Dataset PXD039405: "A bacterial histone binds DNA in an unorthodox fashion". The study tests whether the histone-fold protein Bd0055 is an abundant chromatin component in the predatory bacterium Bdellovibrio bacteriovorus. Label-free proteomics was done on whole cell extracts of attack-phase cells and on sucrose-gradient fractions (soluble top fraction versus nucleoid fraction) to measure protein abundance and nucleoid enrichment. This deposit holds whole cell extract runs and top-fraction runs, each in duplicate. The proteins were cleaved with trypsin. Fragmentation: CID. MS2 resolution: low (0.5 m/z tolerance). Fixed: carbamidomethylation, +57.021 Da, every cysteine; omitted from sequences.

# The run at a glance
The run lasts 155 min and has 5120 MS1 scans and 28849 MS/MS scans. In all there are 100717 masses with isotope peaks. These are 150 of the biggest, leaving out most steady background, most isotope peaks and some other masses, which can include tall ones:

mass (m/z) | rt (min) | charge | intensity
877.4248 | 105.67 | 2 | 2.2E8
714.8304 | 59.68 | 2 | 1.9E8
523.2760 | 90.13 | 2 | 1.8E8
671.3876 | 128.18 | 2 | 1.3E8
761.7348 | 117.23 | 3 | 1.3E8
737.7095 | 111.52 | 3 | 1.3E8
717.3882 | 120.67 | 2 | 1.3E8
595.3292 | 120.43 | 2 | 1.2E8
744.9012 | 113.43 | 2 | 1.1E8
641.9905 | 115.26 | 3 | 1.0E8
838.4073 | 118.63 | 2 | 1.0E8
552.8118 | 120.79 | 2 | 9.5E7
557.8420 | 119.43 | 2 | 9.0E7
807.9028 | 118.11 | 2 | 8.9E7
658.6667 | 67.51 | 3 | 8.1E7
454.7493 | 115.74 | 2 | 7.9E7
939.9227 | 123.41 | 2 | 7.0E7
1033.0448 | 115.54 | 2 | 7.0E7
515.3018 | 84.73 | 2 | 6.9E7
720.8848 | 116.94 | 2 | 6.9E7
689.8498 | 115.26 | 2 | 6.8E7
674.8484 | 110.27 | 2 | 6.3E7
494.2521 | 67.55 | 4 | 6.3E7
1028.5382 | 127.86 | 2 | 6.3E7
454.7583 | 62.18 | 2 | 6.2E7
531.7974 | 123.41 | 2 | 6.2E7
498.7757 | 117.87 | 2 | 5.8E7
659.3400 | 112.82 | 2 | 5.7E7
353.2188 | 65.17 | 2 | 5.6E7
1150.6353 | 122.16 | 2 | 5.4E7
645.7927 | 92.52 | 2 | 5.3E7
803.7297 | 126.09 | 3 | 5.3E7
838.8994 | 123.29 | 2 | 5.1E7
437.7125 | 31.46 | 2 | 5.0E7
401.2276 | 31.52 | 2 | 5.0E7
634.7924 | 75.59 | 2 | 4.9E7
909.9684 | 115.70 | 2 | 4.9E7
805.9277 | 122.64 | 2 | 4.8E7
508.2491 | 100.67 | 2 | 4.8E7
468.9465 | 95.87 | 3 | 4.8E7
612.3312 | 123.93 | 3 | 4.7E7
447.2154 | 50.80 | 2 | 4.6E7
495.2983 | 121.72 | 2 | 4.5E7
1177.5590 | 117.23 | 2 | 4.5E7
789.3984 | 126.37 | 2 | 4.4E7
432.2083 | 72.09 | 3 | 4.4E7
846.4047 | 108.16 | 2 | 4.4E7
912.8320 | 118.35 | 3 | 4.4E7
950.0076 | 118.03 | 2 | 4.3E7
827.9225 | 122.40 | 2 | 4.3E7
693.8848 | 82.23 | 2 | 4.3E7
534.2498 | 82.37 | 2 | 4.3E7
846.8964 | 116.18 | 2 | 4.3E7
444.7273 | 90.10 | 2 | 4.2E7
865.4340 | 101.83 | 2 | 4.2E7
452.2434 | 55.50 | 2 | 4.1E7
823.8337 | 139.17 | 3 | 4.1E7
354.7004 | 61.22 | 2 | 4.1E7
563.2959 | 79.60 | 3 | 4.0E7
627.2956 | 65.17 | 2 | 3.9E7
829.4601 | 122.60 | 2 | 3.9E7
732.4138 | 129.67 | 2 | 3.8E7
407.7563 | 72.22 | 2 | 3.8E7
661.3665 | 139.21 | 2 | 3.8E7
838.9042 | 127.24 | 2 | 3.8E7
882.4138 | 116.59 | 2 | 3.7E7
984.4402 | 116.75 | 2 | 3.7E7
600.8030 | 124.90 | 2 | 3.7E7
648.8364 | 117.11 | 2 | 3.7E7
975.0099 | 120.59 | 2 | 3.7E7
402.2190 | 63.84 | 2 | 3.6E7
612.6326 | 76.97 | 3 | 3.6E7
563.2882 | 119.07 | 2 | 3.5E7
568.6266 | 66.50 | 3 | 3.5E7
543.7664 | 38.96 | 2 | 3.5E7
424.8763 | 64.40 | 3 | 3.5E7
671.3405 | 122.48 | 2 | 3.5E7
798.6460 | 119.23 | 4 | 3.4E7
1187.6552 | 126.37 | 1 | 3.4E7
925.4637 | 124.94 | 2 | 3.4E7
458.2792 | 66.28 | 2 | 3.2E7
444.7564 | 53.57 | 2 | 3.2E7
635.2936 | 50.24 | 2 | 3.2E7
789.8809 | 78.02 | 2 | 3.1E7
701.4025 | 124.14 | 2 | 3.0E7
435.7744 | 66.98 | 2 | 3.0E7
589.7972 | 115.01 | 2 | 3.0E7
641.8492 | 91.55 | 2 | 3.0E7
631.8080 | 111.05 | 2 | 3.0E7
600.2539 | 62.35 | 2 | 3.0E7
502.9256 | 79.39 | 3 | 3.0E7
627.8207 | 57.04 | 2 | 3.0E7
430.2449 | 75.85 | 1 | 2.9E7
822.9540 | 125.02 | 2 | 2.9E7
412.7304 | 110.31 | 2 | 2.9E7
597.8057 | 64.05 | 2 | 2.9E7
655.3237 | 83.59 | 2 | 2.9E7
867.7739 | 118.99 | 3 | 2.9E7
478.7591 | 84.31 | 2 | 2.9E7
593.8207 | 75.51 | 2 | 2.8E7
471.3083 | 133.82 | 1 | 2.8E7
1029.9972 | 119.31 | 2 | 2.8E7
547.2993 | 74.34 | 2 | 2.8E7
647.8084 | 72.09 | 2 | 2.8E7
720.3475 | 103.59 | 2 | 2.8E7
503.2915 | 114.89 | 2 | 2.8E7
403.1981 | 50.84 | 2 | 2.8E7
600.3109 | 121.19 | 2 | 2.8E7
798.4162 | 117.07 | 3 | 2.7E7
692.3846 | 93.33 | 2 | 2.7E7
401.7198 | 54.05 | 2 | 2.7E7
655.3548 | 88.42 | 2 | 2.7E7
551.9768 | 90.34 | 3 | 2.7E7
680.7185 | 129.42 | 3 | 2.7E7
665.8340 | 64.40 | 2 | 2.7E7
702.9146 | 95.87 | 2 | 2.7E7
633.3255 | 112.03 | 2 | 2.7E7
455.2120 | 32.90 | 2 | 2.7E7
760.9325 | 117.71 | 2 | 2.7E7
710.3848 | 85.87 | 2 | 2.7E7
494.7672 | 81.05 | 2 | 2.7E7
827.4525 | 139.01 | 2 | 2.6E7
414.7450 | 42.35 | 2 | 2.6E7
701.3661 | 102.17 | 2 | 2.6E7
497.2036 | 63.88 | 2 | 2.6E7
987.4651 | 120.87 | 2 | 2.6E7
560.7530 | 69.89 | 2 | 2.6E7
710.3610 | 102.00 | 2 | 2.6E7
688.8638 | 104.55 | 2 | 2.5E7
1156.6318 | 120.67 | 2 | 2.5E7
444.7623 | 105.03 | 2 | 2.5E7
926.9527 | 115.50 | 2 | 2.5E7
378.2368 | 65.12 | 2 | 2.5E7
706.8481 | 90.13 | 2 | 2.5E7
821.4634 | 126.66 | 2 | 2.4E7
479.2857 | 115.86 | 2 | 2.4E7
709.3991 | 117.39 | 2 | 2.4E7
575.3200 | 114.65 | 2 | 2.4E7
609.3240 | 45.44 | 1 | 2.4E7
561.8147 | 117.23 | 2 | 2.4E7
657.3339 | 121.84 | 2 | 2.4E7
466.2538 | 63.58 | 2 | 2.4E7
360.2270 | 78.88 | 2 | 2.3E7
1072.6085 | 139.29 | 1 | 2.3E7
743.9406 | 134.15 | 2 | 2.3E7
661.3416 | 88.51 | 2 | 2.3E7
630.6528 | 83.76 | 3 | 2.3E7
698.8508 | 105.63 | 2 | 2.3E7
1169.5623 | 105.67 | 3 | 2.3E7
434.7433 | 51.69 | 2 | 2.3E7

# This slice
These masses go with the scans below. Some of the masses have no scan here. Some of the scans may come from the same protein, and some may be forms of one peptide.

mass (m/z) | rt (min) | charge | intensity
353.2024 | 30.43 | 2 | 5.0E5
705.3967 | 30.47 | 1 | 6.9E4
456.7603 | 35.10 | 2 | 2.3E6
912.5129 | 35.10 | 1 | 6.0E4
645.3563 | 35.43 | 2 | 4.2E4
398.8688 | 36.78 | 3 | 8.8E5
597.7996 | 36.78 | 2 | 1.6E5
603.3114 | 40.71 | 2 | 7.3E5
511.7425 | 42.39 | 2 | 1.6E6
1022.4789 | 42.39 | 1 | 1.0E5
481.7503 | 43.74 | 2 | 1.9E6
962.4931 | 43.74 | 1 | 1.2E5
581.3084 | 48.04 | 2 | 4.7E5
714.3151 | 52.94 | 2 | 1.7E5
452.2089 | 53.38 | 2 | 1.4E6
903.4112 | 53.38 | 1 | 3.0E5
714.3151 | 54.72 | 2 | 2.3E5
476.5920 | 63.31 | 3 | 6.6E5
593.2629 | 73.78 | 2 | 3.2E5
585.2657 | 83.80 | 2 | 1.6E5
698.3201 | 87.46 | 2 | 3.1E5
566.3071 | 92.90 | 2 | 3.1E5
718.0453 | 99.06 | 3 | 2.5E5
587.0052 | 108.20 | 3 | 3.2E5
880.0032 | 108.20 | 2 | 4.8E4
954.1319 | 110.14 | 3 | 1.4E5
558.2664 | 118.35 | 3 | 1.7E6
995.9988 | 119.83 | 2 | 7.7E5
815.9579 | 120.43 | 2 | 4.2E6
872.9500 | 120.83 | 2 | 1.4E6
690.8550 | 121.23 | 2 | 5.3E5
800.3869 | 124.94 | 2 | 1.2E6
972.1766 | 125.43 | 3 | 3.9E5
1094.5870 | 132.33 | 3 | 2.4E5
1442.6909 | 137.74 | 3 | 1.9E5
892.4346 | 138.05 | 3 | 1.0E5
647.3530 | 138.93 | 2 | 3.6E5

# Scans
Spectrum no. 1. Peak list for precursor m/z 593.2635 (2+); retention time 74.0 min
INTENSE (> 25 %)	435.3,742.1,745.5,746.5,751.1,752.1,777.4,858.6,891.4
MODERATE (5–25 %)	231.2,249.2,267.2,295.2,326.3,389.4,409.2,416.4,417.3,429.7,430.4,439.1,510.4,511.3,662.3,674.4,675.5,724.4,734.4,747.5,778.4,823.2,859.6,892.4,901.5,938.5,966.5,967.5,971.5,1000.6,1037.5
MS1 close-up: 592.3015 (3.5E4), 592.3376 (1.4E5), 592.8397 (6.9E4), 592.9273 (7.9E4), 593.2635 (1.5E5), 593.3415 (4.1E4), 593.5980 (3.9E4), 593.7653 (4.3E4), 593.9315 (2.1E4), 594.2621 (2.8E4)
Ranking:
1. M(ox)FNPNMPYR (0.90)
Fragment assignments: y3 +PYR at 435.3, y6 +PNM at 777.4, y6++ at 389.4, y7 +N at 891.4, b2 +M(ox)F at 295.2, b3 +N at 409.2, y5-H2O at 662.3, b6-NH3 at 734.4, a2 at 267.2, y6 isotope at 778.4, y7 isotope at 892.4

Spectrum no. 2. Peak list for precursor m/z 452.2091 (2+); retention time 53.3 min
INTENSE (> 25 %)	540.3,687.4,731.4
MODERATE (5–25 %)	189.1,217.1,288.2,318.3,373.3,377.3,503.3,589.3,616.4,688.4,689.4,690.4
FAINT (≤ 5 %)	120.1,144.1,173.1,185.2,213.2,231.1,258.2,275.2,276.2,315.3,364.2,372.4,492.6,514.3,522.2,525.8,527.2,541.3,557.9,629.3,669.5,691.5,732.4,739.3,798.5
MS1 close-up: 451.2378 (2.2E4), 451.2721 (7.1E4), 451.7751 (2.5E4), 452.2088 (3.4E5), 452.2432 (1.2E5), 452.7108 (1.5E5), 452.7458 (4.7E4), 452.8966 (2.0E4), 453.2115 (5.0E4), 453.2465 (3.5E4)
Ranking:
1. DTFYTEK (0.98)
Fragment assignments: y3 +TEK at 377.3, y4 +Y at 540.3, y5 +F at 687.4, b2 +DT at 217.1, b3 +F at 364.2, b4 +Y at 527.2, y2-H2O at 258.2, y4-H2O at 522.2, y5-H2O at 669.5, b6-H2O at 739.3, a2 at 189.1, immonium F at 120.1, y4 isotope at 541.3, y5 isotope at 688.4

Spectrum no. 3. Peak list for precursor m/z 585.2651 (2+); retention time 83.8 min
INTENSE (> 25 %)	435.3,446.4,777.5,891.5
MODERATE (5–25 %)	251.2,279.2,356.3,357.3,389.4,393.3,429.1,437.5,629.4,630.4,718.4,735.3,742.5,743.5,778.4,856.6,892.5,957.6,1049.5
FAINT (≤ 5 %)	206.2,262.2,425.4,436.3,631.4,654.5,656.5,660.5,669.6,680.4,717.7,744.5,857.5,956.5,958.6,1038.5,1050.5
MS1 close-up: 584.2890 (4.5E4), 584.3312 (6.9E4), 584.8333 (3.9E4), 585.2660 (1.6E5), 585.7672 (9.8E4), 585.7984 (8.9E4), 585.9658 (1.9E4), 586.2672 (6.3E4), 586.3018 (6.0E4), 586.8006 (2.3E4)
Relative to scan 1, this peptide measures about 16.00 Da lighter. Recurring here: that scan's y3, y6, y6++ and y7. Shifted by that mass: scan 1's b2 to 279.2, b3 to 393.3.
Ranking:
1. MFNPNMPYR (0.99)
Fragment assignments: y3 +PYR at 435.3, y5 +NM at 680.4, y6 +P at 777.5, y6++ at 389.4, y7 +N at 891.5, y7++ at 446.4, y8 +F at 1038.5, b2 +MF at 279.2, b3 +N at 393.3, b6 +PNM at 735.3, b2-NH3 at 262.2, b6-NH3 at 718.4, a2 at 251.2, y3 isotope at 436.3, y6 isotope at 778.4, y7 isotope at 892.5

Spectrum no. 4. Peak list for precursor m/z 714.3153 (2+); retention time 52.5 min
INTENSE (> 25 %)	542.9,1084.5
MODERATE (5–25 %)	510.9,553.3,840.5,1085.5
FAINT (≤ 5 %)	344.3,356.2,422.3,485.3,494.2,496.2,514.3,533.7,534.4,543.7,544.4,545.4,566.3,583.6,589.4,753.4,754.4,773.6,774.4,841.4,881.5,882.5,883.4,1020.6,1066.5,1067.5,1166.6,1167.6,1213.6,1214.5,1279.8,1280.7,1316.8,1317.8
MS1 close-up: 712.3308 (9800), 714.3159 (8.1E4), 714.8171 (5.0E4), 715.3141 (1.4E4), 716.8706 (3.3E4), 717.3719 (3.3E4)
Ranking:
1. TLEPM(ox)SAEMM(ox)QK (0.80)
2. TLEPM(ox)SAEM(ox)MQK (0.15)
Fragment assignments for the leading candidate: y3 +M(ox)QK at 422.3, y4 +M at 553.3, y6 +AE at 753.4, y7 +S at 840.5, y9 +PM(ox) at 1084.5, y9++ at 542.9, y10 +E at 1213.6, b3 +TLE at 344.3, y9-H2O at 1066.5, y9-NH3 at 1067.5, y7 isotope at 841.4, y9 isotope at 1085.5, y10 isotope at 1214.5

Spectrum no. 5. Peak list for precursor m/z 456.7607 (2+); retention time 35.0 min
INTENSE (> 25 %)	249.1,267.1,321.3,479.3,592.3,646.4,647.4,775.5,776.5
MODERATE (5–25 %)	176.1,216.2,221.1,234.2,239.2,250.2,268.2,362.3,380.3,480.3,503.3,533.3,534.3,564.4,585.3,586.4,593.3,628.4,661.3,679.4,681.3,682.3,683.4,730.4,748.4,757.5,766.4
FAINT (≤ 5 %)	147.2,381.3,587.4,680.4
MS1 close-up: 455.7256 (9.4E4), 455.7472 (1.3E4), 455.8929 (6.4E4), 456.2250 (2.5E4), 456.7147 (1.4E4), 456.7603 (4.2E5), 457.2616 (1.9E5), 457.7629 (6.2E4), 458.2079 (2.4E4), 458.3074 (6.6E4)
Ranking:
1. HELVISSK (0.99)
Fragment assignments: y1 +K at 147.2, y2 +S at 234.2, y3 +S at 321.3, y5 +VI at 533.3, y6 +L at 646.4, y7 +E at 775.5, b2 +HE at 267.1, b3 +L at 380.3, b4 +V at 479.3, b5 +I at 592.3, b6 +S at 679.4, b7 +S at 766.4, y2-H2O at 216.2, y6-H2O at 628.4, y7-H2O at 757.5, b2-H2O at 249.1, b3-H2O at 362.3, b6-H2O at 661.3, b7-H2O at 748.4, a2 at 239.2, a5 at 564.4, b3 isotope at 381.3, b4 isotope at 480.3, y5 isotope at 534.3, b5 isotope at 593.3, y6 isotope at 647.4, b6 isotope at 680.4, y7 isotope at 776.5

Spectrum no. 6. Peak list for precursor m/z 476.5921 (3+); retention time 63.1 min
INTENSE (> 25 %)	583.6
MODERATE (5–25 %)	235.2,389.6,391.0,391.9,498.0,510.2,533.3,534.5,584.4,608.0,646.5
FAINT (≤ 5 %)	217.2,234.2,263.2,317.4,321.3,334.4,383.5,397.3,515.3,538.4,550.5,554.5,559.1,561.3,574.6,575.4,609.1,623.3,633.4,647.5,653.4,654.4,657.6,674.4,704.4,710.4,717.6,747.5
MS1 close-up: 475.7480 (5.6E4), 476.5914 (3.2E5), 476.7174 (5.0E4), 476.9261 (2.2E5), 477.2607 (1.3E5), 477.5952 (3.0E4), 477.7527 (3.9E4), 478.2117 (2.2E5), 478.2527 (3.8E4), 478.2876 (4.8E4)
Compared with scan 5, this peptide measures about 515.25 Da heavier. The peaks in common include scan 5's y2, y3, y5 and y6.
Ranking:
1. DFPRHELVISSK (0.99)
Fragment assignments: y2 +SK at 234.2, y3 +S at 321.3, y5 +VI at 533.3, y6 +L at 646.5, y10++ at 583.6, y10+++ at 389.6, b2 +DF at 263.2, b5 +PRH at 653.4, b6++ +E at 391.9, b8++ +LV at 498.0, b9++ +I at 554.5, y5-H2O at 515.3, a2 at 235.2, y6 isotope at 647.5

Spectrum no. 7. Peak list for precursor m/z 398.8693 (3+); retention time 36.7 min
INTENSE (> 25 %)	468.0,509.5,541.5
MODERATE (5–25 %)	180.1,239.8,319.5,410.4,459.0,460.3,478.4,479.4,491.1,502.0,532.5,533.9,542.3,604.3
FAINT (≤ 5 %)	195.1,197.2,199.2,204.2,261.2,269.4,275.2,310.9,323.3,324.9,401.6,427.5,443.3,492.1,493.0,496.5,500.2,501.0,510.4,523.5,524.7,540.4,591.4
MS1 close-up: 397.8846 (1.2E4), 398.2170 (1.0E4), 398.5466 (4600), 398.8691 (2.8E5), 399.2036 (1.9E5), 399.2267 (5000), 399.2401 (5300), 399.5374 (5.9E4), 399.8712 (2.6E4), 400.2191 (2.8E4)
Ranking:
1. IM(ox)DDLIHHGK (0.99)
Fragment assignments: y2 +GK at 204.2, y4 +HH at 478.4, y4++ at 239.8, y5 +I at 591.4, y7++ +DL at 410.4, y8++ +D at 468.0, y9++ +M(ox) at 541.5, b2 +IM(ox) at 261.2, b5 +DDL at 604.3, y4-H2O at 460.3, y8-H2O++ at 459.0, y9-H2O++ at 532.5, y4 isotope at 479.4

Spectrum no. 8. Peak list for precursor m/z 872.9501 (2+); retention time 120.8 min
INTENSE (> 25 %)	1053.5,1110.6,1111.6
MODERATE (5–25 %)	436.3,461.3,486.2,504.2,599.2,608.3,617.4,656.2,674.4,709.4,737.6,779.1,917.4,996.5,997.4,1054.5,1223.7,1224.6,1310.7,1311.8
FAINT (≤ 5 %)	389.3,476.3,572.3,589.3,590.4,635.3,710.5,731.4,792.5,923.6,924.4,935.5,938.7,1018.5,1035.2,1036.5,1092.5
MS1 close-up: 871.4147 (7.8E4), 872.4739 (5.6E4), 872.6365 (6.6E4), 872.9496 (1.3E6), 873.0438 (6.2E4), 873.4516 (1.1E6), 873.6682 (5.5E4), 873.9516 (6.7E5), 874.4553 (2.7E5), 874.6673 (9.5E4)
Ranking:
1. IGTYSLGGWTTFGGTVK (0.99)
Fragment assignments: y5 at 461.3, y6 +F at 608.3, y7 +T at 709.4, y9 +WT at 996.5, y10 +G at 1053.5, y11 +G at 1110.6, y12 +L at 1223.7, y13 +S at 1310.7, y14++ +Y at 737.6, b6 at 635.3, b9 +GGW at 935.5, y8-H2O at 792.5, y11-H2O at 1092.5, y15-H2O++ at 779.1, b5-H2O at 504.2, b6-H2O at 617.4, b7-H2O at 674.4, b8-H2O at 731.4, b9-H2O at 917.4, b10-H2O at 1018.5, y7 isotope at 710.5, y9 isotope at 997.4, y10 isotope at 1054.5, y11 isotope at 1111.6, y12 isotope at 1224.6, y13 isotope at 1311.8

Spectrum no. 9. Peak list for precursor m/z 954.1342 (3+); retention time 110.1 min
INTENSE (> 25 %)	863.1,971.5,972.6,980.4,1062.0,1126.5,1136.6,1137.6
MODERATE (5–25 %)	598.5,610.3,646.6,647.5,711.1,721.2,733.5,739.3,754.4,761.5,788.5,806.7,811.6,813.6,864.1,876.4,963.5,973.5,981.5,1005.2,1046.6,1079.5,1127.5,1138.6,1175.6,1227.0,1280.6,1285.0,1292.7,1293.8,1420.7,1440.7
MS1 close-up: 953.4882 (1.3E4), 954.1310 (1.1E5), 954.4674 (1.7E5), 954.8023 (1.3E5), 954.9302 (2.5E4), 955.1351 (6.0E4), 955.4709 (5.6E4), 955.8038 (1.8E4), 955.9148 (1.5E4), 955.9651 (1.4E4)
Ranking:
1. SFVATHASGIPGSDIQGVGVQLESNDM(ox)K (0.90)
Fragment assignments: y5 at 610.3, y6 +E at 739.3, y8 +QL at 980.4, y9 +V at 1079.5, y10 +G at 1136.6, y12 +GV at 1292.7, y13 +Q at 1420.7, y13++ at 711.1, y26+++ at 876.4, b10 at 971.5, b15 at 1440.7, b15++ at 721.2, b17++ +QG at 813.6, b18++ +V at 863.1, b21++ +GVQ at 1005.2, b22++ +L at 1062.0, b23++ +E at 1126.5, b25++ +SN at 1227.0, y8-NH3 at 963.5, b10 isotope at 972.6, y8 isotope at 981.5, y10 isotope at 1137.6, y12 isotope at 1293.8

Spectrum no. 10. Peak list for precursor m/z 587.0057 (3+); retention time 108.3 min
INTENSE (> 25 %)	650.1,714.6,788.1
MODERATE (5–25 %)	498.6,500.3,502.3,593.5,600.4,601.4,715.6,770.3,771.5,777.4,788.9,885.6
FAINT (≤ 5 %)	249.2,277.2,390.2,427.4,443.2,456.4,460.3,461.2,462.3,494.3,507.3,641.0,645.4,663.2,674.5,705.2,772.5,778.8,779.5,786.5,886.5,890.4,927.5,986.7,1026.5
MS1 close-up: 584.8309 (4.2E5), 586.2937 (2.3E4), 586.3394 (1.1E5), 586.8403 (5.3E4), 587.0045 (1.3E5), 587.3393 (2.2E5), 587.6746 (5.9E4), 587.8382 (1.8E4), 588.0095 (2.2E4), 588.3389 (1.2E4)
Ranking:
1. ALFELATQPTAVELKK (0.90)
Fragment assignments: y8 at 885.6, y9++ +Q at 507.3, y11++ +AT at 593.5, y12++ +L at 650.1, y13++ +E at 714.6, y14++ +F at 788.1, b4 at 461.2, b6 +LA at 645.4, y7-NH3 at 771.5, y7-NH3 isotope at 772.5, y8 isotope at 886.5

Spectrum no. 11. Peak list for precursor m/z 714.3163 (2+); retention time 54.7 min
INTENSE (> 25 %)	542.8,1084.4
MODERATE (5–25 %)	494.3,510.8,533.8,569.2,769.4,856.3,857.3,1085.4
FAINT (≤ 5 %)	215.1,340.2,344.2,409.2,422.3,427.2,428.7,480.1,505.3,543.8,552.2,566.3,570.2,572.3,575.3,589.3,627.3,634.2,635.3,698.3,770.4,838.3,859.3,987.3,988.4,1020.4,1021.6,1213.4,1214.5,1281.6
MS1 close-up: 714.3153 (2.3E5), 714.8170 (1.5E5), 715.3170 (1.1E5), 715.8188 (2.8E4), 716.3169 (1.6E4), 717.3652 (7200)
Ranking:
1. TLEPMSAEM(ox)M(ox)QK (0.99)
Fragment assignments: y3 +M(ox)QK at 422.3, y4 +M(ox) at 569.2, y5 +E at 698.3, y6 +A at 769.4, y7 +S at 856.3, y7++ at 428.7, y8 +M at 987.3, y8++ at 494.3, y9 +P at 1084.4, y9++ at 542.8, y10 +E at 1213.4, b2 +TL at 215.1, b3 +E at 344.2, b8 at 859.3, y4-NH3 at 552.2, y7-H2O at 838.3, y9-H2O++ at 533.8, y4 isotope at 570.2, y6 isotope at 770.4, y7 isotope at 857.3, y9 isotope at 1085.4, y10 isotope at 1214.5

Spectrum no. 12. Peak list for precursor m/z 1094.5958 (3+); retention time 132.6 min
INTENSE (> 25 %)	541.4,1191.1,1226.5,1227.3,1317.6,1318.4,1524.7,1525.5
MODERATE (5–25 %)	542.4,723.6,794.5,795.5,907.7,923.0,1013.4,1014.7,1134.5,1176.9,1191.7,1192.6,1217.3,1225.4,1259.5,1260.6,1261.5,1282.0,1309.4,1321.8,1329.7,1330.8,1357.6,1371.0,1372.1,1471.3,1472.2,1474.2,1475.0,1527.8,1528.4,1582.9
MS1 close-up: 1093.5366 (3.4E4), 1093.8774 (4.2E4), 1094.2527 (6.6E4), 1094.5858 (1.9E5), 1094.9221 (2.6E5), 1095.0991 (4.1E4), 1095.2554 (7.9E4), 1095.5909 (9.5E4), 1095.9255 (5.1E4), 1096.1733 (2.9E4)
Ranking: unassigned

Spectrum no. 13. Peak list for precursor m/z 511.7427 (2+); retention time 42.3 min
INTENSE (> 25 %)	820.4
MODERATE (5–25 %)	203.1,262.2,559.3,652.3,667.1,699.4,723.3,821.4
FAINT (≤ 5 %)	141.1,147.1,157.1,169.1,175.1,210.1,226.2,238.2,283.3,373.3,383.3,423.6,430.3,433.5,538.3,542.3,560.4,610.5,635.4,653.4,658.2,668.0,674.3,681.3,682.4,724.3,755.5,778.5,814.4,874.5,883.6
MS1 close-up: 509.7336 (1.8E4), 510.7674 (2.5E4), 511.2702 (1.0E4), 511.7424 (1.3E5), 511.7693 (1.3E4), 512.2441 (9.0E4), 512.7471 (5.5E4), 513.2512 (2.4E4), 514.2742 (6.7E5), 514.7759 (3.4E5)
Ranking:
1. TTPANFEDK (0.99)
Fragment assignments: y1 +K at 147.1, y2 +D at 262.2, y4 +FE at 538.3, y5 +N at 652.3, y6 +A at 723.3, y7 +P at 820.4, b2 +TT at 203.1, y3-H2O at 373.3, a2 at 175.1, y5 isotope at 653.4, y6 isotope at 724.3, y7 isotope at 821.4

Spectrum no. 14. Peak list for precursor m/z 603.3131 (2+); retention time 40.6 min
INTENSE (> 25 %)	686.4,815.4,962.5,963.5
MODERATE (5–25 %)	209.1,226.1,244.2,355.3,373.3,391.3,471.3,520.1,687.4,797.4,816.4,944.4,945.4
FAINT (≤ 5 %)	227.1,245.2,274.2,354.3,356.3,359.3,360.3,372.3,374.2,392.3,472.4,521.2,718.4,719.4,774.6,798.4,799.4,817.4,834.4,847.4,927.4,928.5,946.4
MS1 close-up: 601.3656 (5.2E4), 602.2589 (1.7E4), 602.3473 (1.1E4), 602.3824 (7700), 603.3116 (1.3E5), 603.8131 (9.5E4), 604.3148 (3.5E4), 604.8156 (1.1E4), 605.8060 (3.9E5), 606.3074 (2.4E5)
Ranking:
1. DKFETNVQPK (0.99)
Fragment assignments: y3 +QPK at 372.3, y4 +V at 471.3, y6 +TN at 686.4, y7 +E at 815.4, y8 +F at 962.5, b3 +DKF at 391.3, b7 at 834.4, y3-H2O at 354.3, y3-NH3 at 355.3, y7-H2O at 797.4, b2-H2O at 226.1, b3-H2O at 373.3, b6-NH3 at 718.4, y2 or b2 at 244.2, b8-H2O or y8-H2O at 944.4, b8-NH3 or y8-NH3 at 945.4, b3 isotope at 392.3, y6 isotope at 687.4, y8 isotope at 963.5

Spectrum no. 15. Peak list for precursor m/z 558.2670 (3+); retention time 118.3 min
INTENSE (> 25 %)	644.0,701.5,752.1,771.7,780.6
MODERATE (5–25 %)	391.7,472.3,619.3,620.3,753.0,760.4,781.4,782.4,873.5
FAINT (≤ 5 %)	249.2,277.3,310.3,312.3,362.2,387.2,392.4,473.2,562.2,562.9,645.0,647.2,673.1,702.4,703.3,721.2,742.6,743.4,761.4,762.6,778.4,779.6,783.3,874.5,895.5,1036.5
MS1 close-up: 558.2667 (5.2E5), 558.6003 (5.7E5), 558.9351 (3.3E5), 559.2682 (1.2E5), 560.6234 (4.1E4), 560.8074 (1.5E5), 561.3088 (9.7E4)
Ranking:
1. IGTDYLDIYFCHR (0.99)
Fragment assignments: y2 +HR at 312.3, y3 +C at 472.3, y4 +F at 619.3, y4++ at 310.3, y5++ +Y at 391.7, y6 +I at 895.5, y8++ +LD at 562.2, y9++ +Y at 644.0, y10++ +D at 701.5, y11++ +T at 752.1, y12++ +G at 780.6, b4 at 387.2, b7 +YLD at 778.4, b7-H2O at 760.4, b8-H2O at 873.5, y3 isotope at 473.2, y4 isotope at 620.3, b7-H2O isotope at 761.4, b7 isotope at 779.6, b8-H2O isotope at 874.5

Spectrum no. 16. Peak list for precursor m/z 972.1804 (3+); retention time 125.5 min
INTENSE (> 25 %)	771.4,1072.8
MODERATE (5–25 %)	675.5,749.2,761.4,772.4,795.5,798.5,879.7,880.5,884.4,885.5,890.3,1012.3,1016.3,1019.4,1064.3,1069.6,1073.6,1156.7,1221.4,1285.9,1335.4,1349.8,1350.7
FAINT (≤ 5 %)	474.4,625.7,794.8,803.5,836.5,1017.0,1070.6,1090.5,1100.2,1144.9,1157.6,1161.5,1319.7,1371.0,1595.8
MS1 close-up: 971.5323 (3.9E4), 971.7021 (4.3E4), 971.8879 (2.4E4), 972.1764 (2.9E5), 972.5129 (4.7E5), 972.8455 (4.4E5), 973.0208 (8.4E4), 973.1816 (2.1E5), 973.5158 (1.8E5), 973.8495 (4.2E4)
Ranking:
1. ALPLYAHNALEGVFVYSGQLPAEEVAR (0.99)
Fragment assignments: y4 at 474.4, y7 +PAE at 771.4, y8 +L at 884.4, y10 +GQ at 1069.6, y12 +YS at 1319.7, b13 at 1349.8, b13++ at 675.5, b14++ +F at 749.2, b15 +V at 1595.8, b15++ at 798.5, b19++ at 1016.3, b20++ +L at 1072.8, b23++ +PAE at 1221.4, b24++ +E at 1285.9, b25++ +V at 1335.4, b26++ +A at 1371.0, y11 or b22++ at 1156.7, y7 isotope at 772.4, y8 isotope at 885.5, y10 isotope at 1070.6, b13 isotope at 1350.7

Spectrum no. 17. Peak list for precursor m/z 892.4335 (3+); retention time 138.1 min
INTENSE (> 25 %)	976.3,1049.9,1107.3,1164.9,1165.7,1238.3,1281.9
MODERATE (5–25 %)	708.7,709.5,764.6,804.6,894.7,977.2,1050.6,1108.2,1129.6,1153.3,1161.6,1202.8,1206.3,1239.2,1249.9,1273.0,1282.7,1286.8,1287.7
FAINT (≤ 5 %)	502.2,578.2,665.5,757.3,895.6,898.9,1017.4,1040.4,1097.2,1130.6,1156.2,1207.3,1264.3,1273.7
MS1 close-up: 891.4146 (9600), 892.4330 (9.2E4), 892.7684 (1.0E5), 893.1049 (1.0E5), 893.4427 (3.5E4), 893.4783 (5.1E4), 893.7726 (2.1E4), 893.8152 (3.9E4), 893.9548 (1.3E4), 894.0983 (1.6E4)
Ranking:
1. ISM(ox)DDFYEIESSLGEAVRDELLK (0.99)
Fragment assignments: y4 at 502.2, y10 at 1129.6, y16++ at 894.7, y17++ +Y at 976.3, y18++ +F at 1049.9, y19++ +D at 1107.3, y20++ +D at 1164.9, y21++ +M(ox) at 1238.3, y22++ +S at 1281.9, b5 at 578.2, b8 +FYE at 1017.4

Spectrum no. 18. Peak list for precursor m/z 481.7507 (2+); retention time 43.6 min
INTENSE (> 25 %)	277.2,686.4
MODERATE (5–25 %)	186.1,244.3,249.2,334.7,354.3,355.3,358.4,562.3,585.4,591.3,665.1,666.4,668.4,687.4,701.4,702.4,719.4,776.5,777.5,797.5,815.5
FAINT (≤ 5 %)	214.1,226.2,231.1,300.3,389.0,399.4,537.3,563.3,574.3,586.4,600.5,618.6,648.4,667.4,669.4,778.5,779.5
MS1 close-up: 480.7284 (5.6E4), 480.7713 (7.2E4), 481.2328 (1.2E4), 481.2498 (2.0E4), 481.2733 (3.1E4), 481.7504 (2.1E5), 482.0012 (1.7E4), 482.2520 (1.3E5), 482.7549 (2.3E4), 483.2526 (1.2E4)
Compared with scan 14, this peptide measures about 243.12 Da lighter. Recurring here: that scan's y6 and y7. Moved by the same mass: scan 14's b7 to 591.3 (b5 here).
Ranking:
1. FETNVQPK (0.99)
Fragment assignments: y2 +PK at 244.3, y5 +NVQ at 585.4, y6 +T at 686.4, y7 +E at 815.5, b2 +FE at 277.2, b5 +TNV at 591.3, b6 +Q at 719.4, y2-H2O at 226.2, y3-H2O at 354.3, y6-H2O at 668.4, y7-H2O at 797.5, b5-NH3 at 574.3, b6-H2O at 701.4, a2 at 249.2, y5 isotope at 586.4, y6 isotope at 687.4

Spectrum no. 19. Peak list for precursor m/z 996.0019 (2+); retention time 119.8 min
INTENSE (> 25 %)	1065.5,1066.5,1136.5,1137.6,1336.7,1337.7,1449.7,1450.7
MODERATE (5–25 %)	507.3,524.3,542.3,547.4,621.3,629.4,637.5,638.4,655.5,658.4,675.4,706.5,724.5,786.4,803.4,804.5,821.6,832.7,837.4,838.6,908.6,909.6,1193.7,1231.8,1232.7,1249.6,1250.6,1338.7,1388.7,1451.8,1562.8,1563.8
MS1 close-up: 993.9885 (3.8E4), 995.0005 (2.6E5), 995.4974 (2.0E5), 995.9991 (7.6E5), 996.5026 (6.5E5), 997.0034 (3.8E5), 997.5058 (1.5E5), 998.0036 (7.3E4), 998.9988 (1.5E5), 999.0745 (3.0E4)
Ranking:
1. VNNTLISLADFQQEENR (0.99)
Fragment assignments: y4 at 547.4, y5 +Q at 675.4, y6 +Q at 803.4, y8 +DF at 1065.5, y9 +A at 1136.5, y10 +L at 1249.6, y11 +S at 1336.7, y12 +I at 1449.7, y13 +L at 1562.8, y14++ +T at 832.7, b5 at 542.3, b6 +I at 655.5, y5-NH3 at 658.4, y6-NH3 at 786.4, b6-H2O at 637.5, b6-NH3 at 638.4, b7-H2O at 724.5, b8-H2O at 837.4, b8-NH3 at 838.6, b9-H2O at 908.6, b9-NH3 at 909.6, y6 isotope at 804.5, y8 isotope at 1066.5, y9 isotope at 1137.6, y10 isotope at 1250.6, y11 isotope at 1337.7, y12 isotope at 1450.7, y13 isotope at 1563.8

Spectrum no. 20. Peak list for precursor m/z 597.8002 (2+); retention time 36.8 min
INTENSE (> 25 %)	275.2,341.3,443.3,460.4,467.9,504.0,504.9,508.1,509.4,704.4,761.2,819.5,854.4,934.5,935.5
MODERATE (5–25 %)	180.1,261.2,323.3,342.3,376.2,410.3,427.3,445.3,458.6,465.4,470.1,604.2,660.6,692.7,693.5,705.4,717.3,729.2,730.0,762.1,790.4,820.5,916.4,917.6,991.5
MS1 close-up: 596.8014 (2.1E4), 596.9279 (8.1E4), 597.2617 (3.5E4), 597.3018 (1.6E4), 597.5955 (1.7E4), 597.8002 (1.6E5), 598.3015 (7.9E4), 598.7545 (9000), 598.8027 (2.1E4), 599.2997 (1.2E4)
The same neutral mass as scan 7, in a different charge state and at about the same time. The peaks in common include scan 7's b2, b5, y7++ and y8++.
Ranking:
1. IM(ox)DDLIHHGK (0.99)
Fragment assignments: y3 +HGK at 341.3, y6 +LIH at 704.4, y7 +D at 819.5, y7++ at 410.3, y8 +D at 934.5, y8++ at 467.9, b2 +IM(ox) at 261.2, b3 +D at 376.2, b5 +DL at 604.2, b6 +I at 717.3, b7 +H at 854.4, b8 +H at 991.5, y3-H2O at 323.3, y6 isotope at 705.4, y7 isotope at 820.5, y8 isotope at 935.5

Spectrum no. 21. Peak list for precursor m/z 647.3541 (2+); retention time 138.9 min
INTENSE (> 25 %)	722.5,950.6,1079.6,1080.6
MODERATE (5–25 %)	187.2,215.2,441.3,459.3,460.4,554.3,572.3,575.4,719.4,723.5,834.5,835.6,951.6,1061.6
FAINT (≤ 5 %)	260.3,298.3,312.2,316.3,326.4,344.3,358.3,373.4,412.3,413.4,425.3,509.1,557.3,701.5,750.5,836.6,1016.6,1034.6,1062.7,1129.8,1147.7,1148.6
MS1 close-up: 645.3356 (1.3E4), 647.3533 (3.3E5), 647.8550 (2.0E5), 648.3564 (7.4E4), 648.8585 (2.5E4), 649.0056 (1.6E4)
Ranking:
1. TLEDLFDSILK (0.99)
Fragment assignments: y2 +LK at 260.3, y3 +I at 373.4, y4 +S at 460.4, y5 +D at 575.4, y6 +F at 722.5, y7 +L at 835.6, y8 +D at 950.6, y9 +E at 1079.6, b2 +TL at 215.2, b3 +E at 344.3, b4 +D at 459.3, b5 +L at 572.3, b6 +F at 719.4, b7 +D at 834.5, b9 +SI at 1034.6, b10 +L at 1147.7, y9-H2O at 1061.6, b4-H2O at 441.3, b5-H2O at 554.3, b6-H2O at 701.5, b9-H2O at 1016.6, b10-H2O at 1129.8, a2 at 187.2, y6 isotope at 723.5, y7 isotope at 836.6, y8 isotope at 951.6, y9 isotope at 1080.6, b10 isotope at 1148.6

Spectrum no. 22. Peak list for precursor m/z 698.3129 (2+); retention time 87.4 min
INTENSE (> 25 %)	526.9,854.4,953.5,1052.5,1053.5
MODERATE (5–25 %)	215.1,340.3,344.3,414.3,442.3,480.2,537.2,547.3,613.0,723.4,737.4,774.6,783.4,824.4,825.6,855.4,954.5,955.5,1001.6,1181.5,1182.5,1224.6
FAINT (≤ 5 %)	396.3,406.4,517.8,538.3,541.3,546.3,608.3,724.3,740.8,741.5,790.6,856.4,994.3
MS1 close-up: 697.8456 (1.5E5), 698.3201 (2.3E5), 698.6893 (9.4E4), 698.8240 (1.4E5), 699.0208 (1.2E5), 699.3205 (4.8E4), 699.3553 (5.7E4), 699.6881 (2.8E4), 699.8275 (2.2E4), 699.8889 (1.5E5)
Compared with scan 11, this peptide measures about 32.01 Da lighter. Recurring here: that scan's b2 and b3. Moved by the same mass, divided by the ion's charge: that scan's y4 to 537.2, y6 to 737.4, y7 to 824.4, y9 to 1052.5, y9++ to 526.9.
Ranking:
1. TLEPMSAEMMQK (0.90)
Fragment assignments: y3 +MQK at 406.4, y4 +M at 537.2, y6 +AE at 737.4, y7 +S at 824.4, y9 +PM at 1052.5, y9++ at 526.9, y10 +E at 1181.5, b2 +TL at 215.1, b3 +E at 344.3, y9-H2O++ at 517.8, y4 isotope at 538.3, y7 isotope at 825.6, y9 isotope at 1053.5, y10 isotope at 1182.5

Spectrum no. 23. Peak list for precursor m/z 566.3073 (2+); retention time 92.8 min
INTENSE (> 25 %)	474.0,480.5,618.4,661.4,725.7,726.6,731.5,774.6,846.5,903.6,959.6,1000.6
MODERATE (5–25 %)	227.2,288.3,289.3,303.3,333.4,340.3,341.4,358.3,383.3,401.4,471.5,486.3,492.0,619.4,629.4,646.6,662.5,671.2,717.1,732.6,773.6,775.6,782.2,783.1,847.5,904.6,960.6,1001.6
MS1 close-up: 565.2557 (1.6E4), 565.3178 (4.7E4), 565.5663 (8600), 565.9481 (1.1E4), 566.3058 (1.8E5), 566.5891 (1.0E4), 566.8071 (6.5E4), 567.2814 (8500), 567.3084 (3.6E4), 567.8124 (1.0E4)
Ranking:
1. TAIDLDSLQR (0.99)
Fragment assignments: y2 +QR at 303.3, y5 +DSL at 618.4, y6 +L at 731.5, y7 +D at 846.5, y8 +I at 959.6, y8++ at 480.5, b4 at 401.4, b6 +LD at 629.4, y4-NH3 at 486.3, y8-H2O++ at 471.5, b4-H2O at 383.3, y5 isotope at 619.4, y6 isotope at 732.6, y7 isotope at 847.5, y8 isotope at 960.6

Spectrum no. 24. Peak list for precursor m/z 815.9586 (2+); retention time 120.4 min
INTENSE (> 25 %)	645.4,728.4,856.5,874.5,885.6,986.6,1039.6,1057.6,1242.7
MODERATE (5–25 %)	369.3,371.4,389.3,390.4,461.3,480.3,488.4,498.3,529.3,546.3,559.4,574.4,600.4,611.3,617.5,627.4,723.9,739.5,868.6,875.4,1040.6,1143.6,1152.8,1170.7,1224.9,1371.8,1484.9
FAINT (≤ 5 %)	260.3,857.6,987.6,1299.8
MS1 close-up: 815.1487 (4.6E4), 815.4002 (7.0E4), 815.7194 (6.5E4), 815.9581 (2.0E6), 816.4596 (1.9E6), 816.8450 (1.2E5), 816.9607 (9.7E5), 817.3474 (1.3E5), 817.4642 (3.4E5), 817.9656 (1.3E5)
Against scan 10, this peptide measures about 128.09 Da lighter. Shared peaks include scan 10's b4 and b6. Shifted by that mass, divided by the ion's charge: scan 10's y11++ to 529.3 (y10++ here), y14++ to 723.9 (y13++ here).
Ranking:
1. ALFELATQPTAVELK (0.99)
Fragment assignments: y2 +LK at 260.3, y3 +E at 389.3, y4 +V at 488.4, y5 +A at 559.4, y8 +QPT at 885.6, y9 +T at 986.6, y10 +A at 1057.6, y10++ at 529.3, y11 +L at 1170.7, y12 +E at 1299.8, y13++ +F at 723.9, b4 at 461.3, b5 +L at 574.4, b6 +A at 645.4, b8 +TQ at 874.5, b11 +PTA at 1143.6, b12 +V at 1242.7, b13 +E at 1371.8, b14 +L at 1484.9, y7-H2O at 739.5, y8-NH3 at 868.6, y10-H2O at 1039.6, y11-H2O at 1152.8, b6-H2O at 627.4, b7-H2O at 728.4, b8-H2O at 856.5, b12-H2O at 1224.9, a5 at 546.3, a6 at 617.5, b8 isotope at 875.4, y9 isotope at 987.6

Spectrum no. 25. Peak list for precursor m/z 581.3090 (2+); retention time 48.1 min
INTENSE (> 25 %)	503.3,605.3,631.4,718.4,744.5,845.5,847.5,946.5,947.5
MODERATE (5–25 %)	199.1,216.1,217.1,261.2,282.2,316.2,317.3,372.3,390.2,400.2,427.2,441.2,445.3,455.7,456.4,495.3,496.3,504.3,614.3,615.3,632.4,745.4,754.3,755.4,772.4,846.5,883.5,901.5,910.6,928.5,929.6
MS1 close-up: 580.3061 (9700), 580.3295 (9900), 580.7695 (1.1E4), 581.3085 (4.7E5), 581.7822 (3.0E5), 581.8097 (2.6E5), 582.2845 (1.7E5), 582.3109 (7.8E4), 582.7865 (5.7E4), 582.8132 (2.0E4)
Ranking:
1. SQTTIQIENK (0.99)
Fragment assignments: y2 +NK at 261.2, y3 +E at 390.2, y4 +I at 503.3, y5 +Q at 631.4, y5++ at 316.2, y6 +I at 744.5, y7 +T at 845.5, y8 +T at 946.5, b2 +SQ at 216.1, b7 at 772.4, b8 +E at 901.5, y5-NH3 at 614.3, y8-H2O at 928.5, b2-NH3 at 199.1, b4-H2O at 400.2, b7-H2O at 754.3, b7-NH3 at 755.4, b8-H2O at 883.5, y4 isotope at 504.3, y5 isotope at 632.4, y6 isotope at 745.4, y7 isotope at 846.5, y8 isotope at 947.5

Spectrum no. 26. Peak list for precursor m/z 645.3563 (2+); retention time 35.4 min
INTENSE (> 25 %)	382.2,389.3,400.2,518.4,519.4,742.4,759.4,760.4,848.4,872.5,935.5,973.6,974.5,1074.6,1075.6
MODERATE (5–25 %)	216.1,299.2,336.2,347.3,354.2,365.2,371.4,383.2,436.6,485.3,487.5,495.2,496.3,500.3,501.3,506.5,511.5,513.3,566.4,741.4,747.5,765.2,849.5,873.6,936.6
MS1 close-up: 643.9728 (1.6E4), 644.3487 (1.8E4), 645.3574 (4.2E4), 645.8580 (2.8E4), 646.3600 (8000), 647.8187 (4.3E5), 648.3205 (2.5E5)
Relative to scan 25, the neutral mass is about 128.09 Da heavier. Recurring here: scan 25's b2. Moved by the same mass: that scan's y2 to 389.3 (y3 here), y3 to 518.4 (y4 here), y5 to 759.4 (y6 here), y6 to 872.5 (y7 here), y7 to 973.6 (y8 here).
Ranking:
1. SQTTIQIENKK (0.99)
Fragment assignments: y3 +NKK at 389.3, y4 +E at 518.4, y6 +QI at 759.4, y7 +I at 872.5, y8 +T at 973.6, y8++ at 487.5, y9 +T at 1074.6, b2 +SQ at 216.1, y4-H2O at 500.3, y6-H2O at 741.4, y6-NH3 at 742.4, b3-H2O at 299.2, b4-H2O at 400.2, b5-H2O at 513.3, y3-H2O or y6-H2O++ at 371.4, y6 isotope at 760.4, y7 isotope at 873.6, y8 isotope at 974.5, y9 isotope at 1075.6

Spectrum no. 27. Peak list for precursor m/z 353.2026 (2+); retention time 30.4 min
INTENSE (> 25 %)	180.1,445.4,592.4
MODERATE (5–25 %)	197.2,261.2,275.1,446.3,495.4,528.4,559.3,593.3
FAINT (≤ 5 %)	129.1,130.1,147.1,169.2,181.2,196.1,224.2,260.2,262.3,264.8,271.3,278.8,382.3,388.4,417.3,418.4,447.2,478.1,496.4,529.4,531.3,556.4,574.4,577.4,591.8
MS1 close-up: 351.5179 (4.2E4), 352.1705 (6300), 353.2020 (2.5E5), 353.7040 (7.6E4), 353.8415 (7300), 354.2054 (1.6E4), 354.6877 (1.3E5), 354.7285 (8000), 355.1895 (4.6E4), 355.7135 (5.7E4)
Ranking:
1. IM(ox)GGALK (0.99)
Fragment assignments: y1 +K at 147.1, y2 +L at 260.2, y4 +GA at 388.4, y5 +G at 445.4, y6 +M(ox) at 592.4, b2 +IM(ox) at 261.2, b6 at 559.3, y1-H2O at 129.1, y6 isotope at 593.3

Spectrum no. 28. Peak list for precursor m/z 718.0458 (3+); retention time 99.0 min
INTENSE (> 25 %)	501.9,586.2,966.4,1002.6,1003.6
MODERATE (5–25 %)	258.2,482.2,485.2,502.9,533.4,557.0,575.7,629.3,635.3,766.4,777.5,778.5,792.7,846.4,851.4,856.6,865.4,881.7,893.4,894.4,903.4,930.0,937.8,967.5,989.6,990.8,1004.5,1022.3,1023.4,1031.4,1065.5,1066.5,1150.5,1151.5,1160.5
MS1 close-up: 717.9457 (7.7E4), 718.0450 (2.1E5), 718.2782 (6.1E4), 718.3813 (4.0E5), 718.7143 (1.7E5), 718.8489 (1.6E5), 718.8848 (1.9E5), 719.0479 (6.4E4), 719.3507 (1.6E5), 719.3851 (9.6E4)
Ranking:
1. GGYYKPQVEQPQYNLLVR (0.90)
Fragment assignments: y6 at 777.5, y8 +PQ at 1002.6, y8++ at 501.9, y13++ at 792.7, y14++ +K at 856.6, y15++ +Y at 937.8, b8 at 893.4, b9 +E at 1022.3, b10 +Q at 1150.5, b10++ at 575.7, b17++ at 989.6, y4-H2O at 482.2, a7 at 766.4, a8 at 865.4, y6 isotope at 778.5, b8 isotope at 894.4, y8 isotope at 1003.6, b9 isotope at 1023.4, b10 isotope at 1151.5

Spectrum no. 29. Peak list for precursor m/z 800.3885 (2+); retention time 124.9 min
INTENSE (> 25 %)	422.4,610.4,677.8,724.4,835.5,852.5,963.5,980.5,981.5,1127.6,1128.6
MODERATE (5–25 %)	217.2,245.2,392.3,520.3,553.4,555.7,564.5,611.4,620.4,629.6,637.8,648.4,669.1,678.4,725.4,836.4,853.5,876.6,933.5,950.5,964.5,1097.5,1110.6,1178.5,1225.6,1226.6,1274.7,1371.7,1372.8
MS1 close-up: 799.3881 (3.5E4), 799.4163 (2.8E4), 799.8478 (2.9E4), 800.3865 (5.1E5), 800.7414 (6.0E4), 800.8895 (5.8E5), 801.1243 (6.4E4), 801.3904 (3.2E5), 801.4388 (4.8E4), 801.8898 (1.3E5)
Ranking:
1. DIPFFQQNGMFQK (0.99)
Fragment assignments: y3 +FQK at 422.4, y4 +M at 553.4, y5 +G at 610.4, y6 +N at 724.4, y7 +Q at 852.5, y8 +Q at 980.5, y9 +F at 1127.6, y9++ at 564.5, y10 +F at 1274.7, y11 +P at 1371.7, b5 at 620.4, b7 +QQ at 876.6, b10 +NGM at 1178.5, y7-NH3 at 835.5, y8-NH3 at 963.5, y9-NH3 at 1110.6, y5 isotope at 611.4, y6 isotope at 725.4, y7-NH3 isotope at 836.4, y7 isotope at 853.5, y8-NH3 isotope at 964.5, y8 isotope at 981.5, y9 isotope at 1128.6, y11 isotope at 1372.8

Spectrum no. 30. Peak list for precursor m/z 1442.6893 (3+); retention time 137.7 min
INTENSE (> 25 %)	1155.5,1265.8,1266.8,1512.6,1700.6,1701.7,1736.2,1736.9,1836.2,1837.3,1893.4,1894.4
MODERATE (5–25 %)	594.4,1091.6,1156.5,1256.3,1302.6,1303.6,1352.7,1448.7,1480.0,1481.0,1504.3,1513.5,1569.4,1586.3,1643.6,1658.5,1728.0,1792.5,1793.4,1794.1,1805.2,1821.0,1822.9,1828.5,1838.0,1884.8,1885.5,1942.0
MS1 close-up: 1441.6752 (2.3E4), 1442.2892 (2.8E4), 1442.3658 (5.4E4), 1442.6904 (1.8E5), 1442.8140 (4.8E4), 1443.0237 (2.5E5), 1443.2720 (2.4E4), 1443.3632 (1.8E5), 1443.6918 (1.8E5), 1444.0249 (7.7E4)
Ranking:
1. VNNTLISLADFQQEENRIQQYYQN(deam)LFGNQM(ox)DFGSQR (0.20)
2. VNNTLISLADFQQEEN(deam)RIQQYYQNLFGNQM(ox)DFGSQR (0.20)
3. VNNTLISLADFQQEENRIQQYYQ(deam)NLFGNQM(ox)DFGSQR (0.10)
4. VNNTLISLADFQQEENRIQ(deam)QYYQNLFGNQM(ox)DFGSQR (0.05)
Fragment assignments for the leading candidate: y5 at 594.4, y10 at 1155.5, y11 +F at 1302.6, y26++ at 1643.6, y27++ +D at 1700.6, y30++ +SLA at 1836.2, b25++ at 1512.6, b26++ +F at 1586.3, b29++ or y28++ at 1736.2, y10 isotope at 1156.5, y11 isotope at 1303.6

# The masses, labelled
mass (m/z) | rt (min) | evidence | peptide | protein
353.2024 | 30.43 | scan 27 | IM(ox)GGALK | Potassium voltage-gated channel, shaker-related subfamily, beta member (Q6MHN8)
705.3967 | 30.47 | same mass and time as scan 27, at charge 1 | IM(ox)GGALK | Potassium voltage-gated channel, shaker-related subfamily, beta member (Q6MHN8)
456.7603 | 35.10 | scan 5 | HELVISSK | Potassium voltage-gated channel, shaker-related subfamily, beta member (Q6MHN8)
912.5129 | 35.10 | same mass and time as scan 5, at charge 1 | HELVISSK | Potassium voltage-gated channel, shaker-related subfamily, beta member (Q6MHN8)
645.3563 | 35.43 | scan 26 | SQTTIQIENKK | MBL fold metallo-hydrolase (A0A1Z3N653)
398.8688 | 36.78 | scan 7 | IM(ox)DDLIHHGK | Potassium voltage-gated channel, shaker-related subfamily, beta member (Q6MHN8)
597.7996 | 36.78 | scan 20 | IM(ox)DDLIHHGK | Potassium voltage-gated channel, shaker-related subfamily, beta member (Q6MHN8)
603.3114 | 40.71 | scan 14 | DKFETNVQPK | Potassium voltage-gated channel, shaker-related subfamily, beta member (Q6MHN8)
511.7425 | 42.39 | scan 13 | TTPANFEDK | Uncharacterized protein (Q6MKE2)
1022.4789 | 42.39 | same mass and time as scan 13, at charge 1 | TTPANFEDK | Uncharacterized protein (Q6MKE2)
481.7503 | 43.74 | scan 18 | FETNVQPK | Potassium voltage-gated channel, shaker-related subfamily, beta member (Q6MHN8)
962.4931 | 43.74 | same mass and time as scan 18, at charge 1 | FETNVQPK | Potassium voltage-gated channel, shaker-related subfamily, beta member (Q6MHN8)
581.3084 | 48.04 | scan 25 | SQTTIQIENK | MBL fold metallo-hydrolase (A0A1Z3N653)
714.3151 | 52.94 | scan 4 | TLEPM(ox)SAEMM(ox)QK (site uncertain) | Uncharacterized protein (Q6MKE2)
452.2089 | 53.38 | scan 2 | DTFYTEK | Potassium voltage-gated channel, shaker-related subfamily, beta member (Q6MHN8)
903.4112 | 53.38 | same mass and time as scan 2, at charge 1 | DTFYTEK | Potassium voltage-gated channel, shaker-related subfamily, beta member (Q6MHN8)
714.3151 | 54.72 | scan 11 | TLEPMSAEM(ox)M(ox)QK | Uncharacterized protein (Q6MKE2)
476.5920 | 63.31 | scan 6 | DFPRHELVISSK | Potassium voltage-gated channel, shaker-related subfamily, beta member (Q6MHN8)
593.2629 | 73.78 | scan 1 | M(ox)FNPNMPYR | Potassium voltage-gated channel, shaker-related subfamily, beta member (Q6MHN8)
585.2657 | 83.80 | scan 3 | MFNPNMPYR | Potassium voltage-gated channel, shaker-related subfamily, beta member (Q6MHN8)
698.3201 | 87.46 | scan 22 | TLEPMSAEMMQK | Uncharacterized protein (Q6MKE2)
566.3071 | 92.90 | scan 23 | TAIDLDSLQR | cyaA10
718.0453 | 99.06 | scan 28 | GGYYKPQVEQPQYNLLVR | Potassium voltage-gated channel, shaker-related subfamily, beta member (Q6MHN8)
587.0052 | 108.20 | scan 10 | ALFELATQPTAVELKK | Uncharacterized protein (Q6MKE2)
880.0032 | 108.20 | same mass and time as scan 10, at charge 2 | ALFELATQPTAVELKK | Uncharacterized protein (Q6MKE2)
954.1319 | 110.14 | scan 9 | SFVATHASGIPGSDIQGVGVQLESNDM(ox)K | diguanylate cyclase (Q6MIM9)
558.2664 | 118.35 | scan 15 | IGTDYLDIYFCHR | Potassium voltage-gated channel, shaker-related subfamily, beta member (Q6MHN8)
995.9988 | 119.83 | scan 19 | VNNTLISLADFQQEENR | Uncharacterized protein (Q6MKE2)
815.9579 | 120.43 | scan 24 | ALFELATQPTAVELK | Uncharacterized protein (Q6MKE2)
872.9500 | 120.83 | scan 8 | IGTYSLGGWTTFGGTVK | Potassium voltage-gated channel, shaker-related subfamily, beta member (Q6MHN8)
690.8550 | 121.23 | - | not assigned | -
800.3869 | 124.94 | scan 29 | DIPFFQQNGMFQK | Uncharacterized protein (Q6MKE2)
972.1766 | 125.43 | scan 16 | ALPLYAHNALEGVFVYSGQLPAEEVAR | diguanylate cyclase (Q6MIM9)
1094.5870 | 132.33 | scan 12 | not assigned | -
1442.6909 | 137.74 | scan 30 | VNNTLISLADFQQEENRIQQYYQN(deam)LFGNQM(ox)DFGSQR (only a guess) | Uncharacterized protein (Q6MKE2), if the peptide is right
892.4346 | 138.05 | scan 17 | ISM(ox)DDFYEIESSLGEAVRDELLK | diguanylate cyclase (Q6MIM9)
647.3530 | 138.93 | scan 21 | TLEDLFDSILK | cyaA10

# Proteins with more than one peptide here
- Scans 1, 2, 3, 5, 6, 7, 8, 14, 15, 18, 20, 27 and 28: 11 peptides of Potassium voltage-gated channel, shaker-related subfamily, beta member (Bd3502, Q6MHN8). These scans cover residues 1-9, 18-34, 68-86, 116-128, 141-150, 174-201 and 241-247 of its 318 residues.
- Scans 4, 10, 11, 13, 19, 22, 24 and 29: 6 peptides of Uncharacterized protein (Bd2456, Q6MKE2). These scans cover residues 50-66, 125-137, 149-157, 169-184 and 304-315 of its 345 residues. Scan 30 may belong here too.
- Scans 9, 16 and 17: 3 peptides of diguanylate cyclase (Bd3125, Q6MIM9). These scans cover residues 214-241, 271-297 and 359-381 of its 496 residues.
- Scans 21 and 23: 2 peptides of Putative adenylate cyclase (cyaA10, Q6MJU7). These scans cover residues 148-157 and 167-177 of its 455 residues.
- Scans 25 and 26: 2 peptides of MBL fold metallo-hydrolase (B9G79_04775, A0A1Z3N653). These scans cover residues 2-12 of its 301 residues.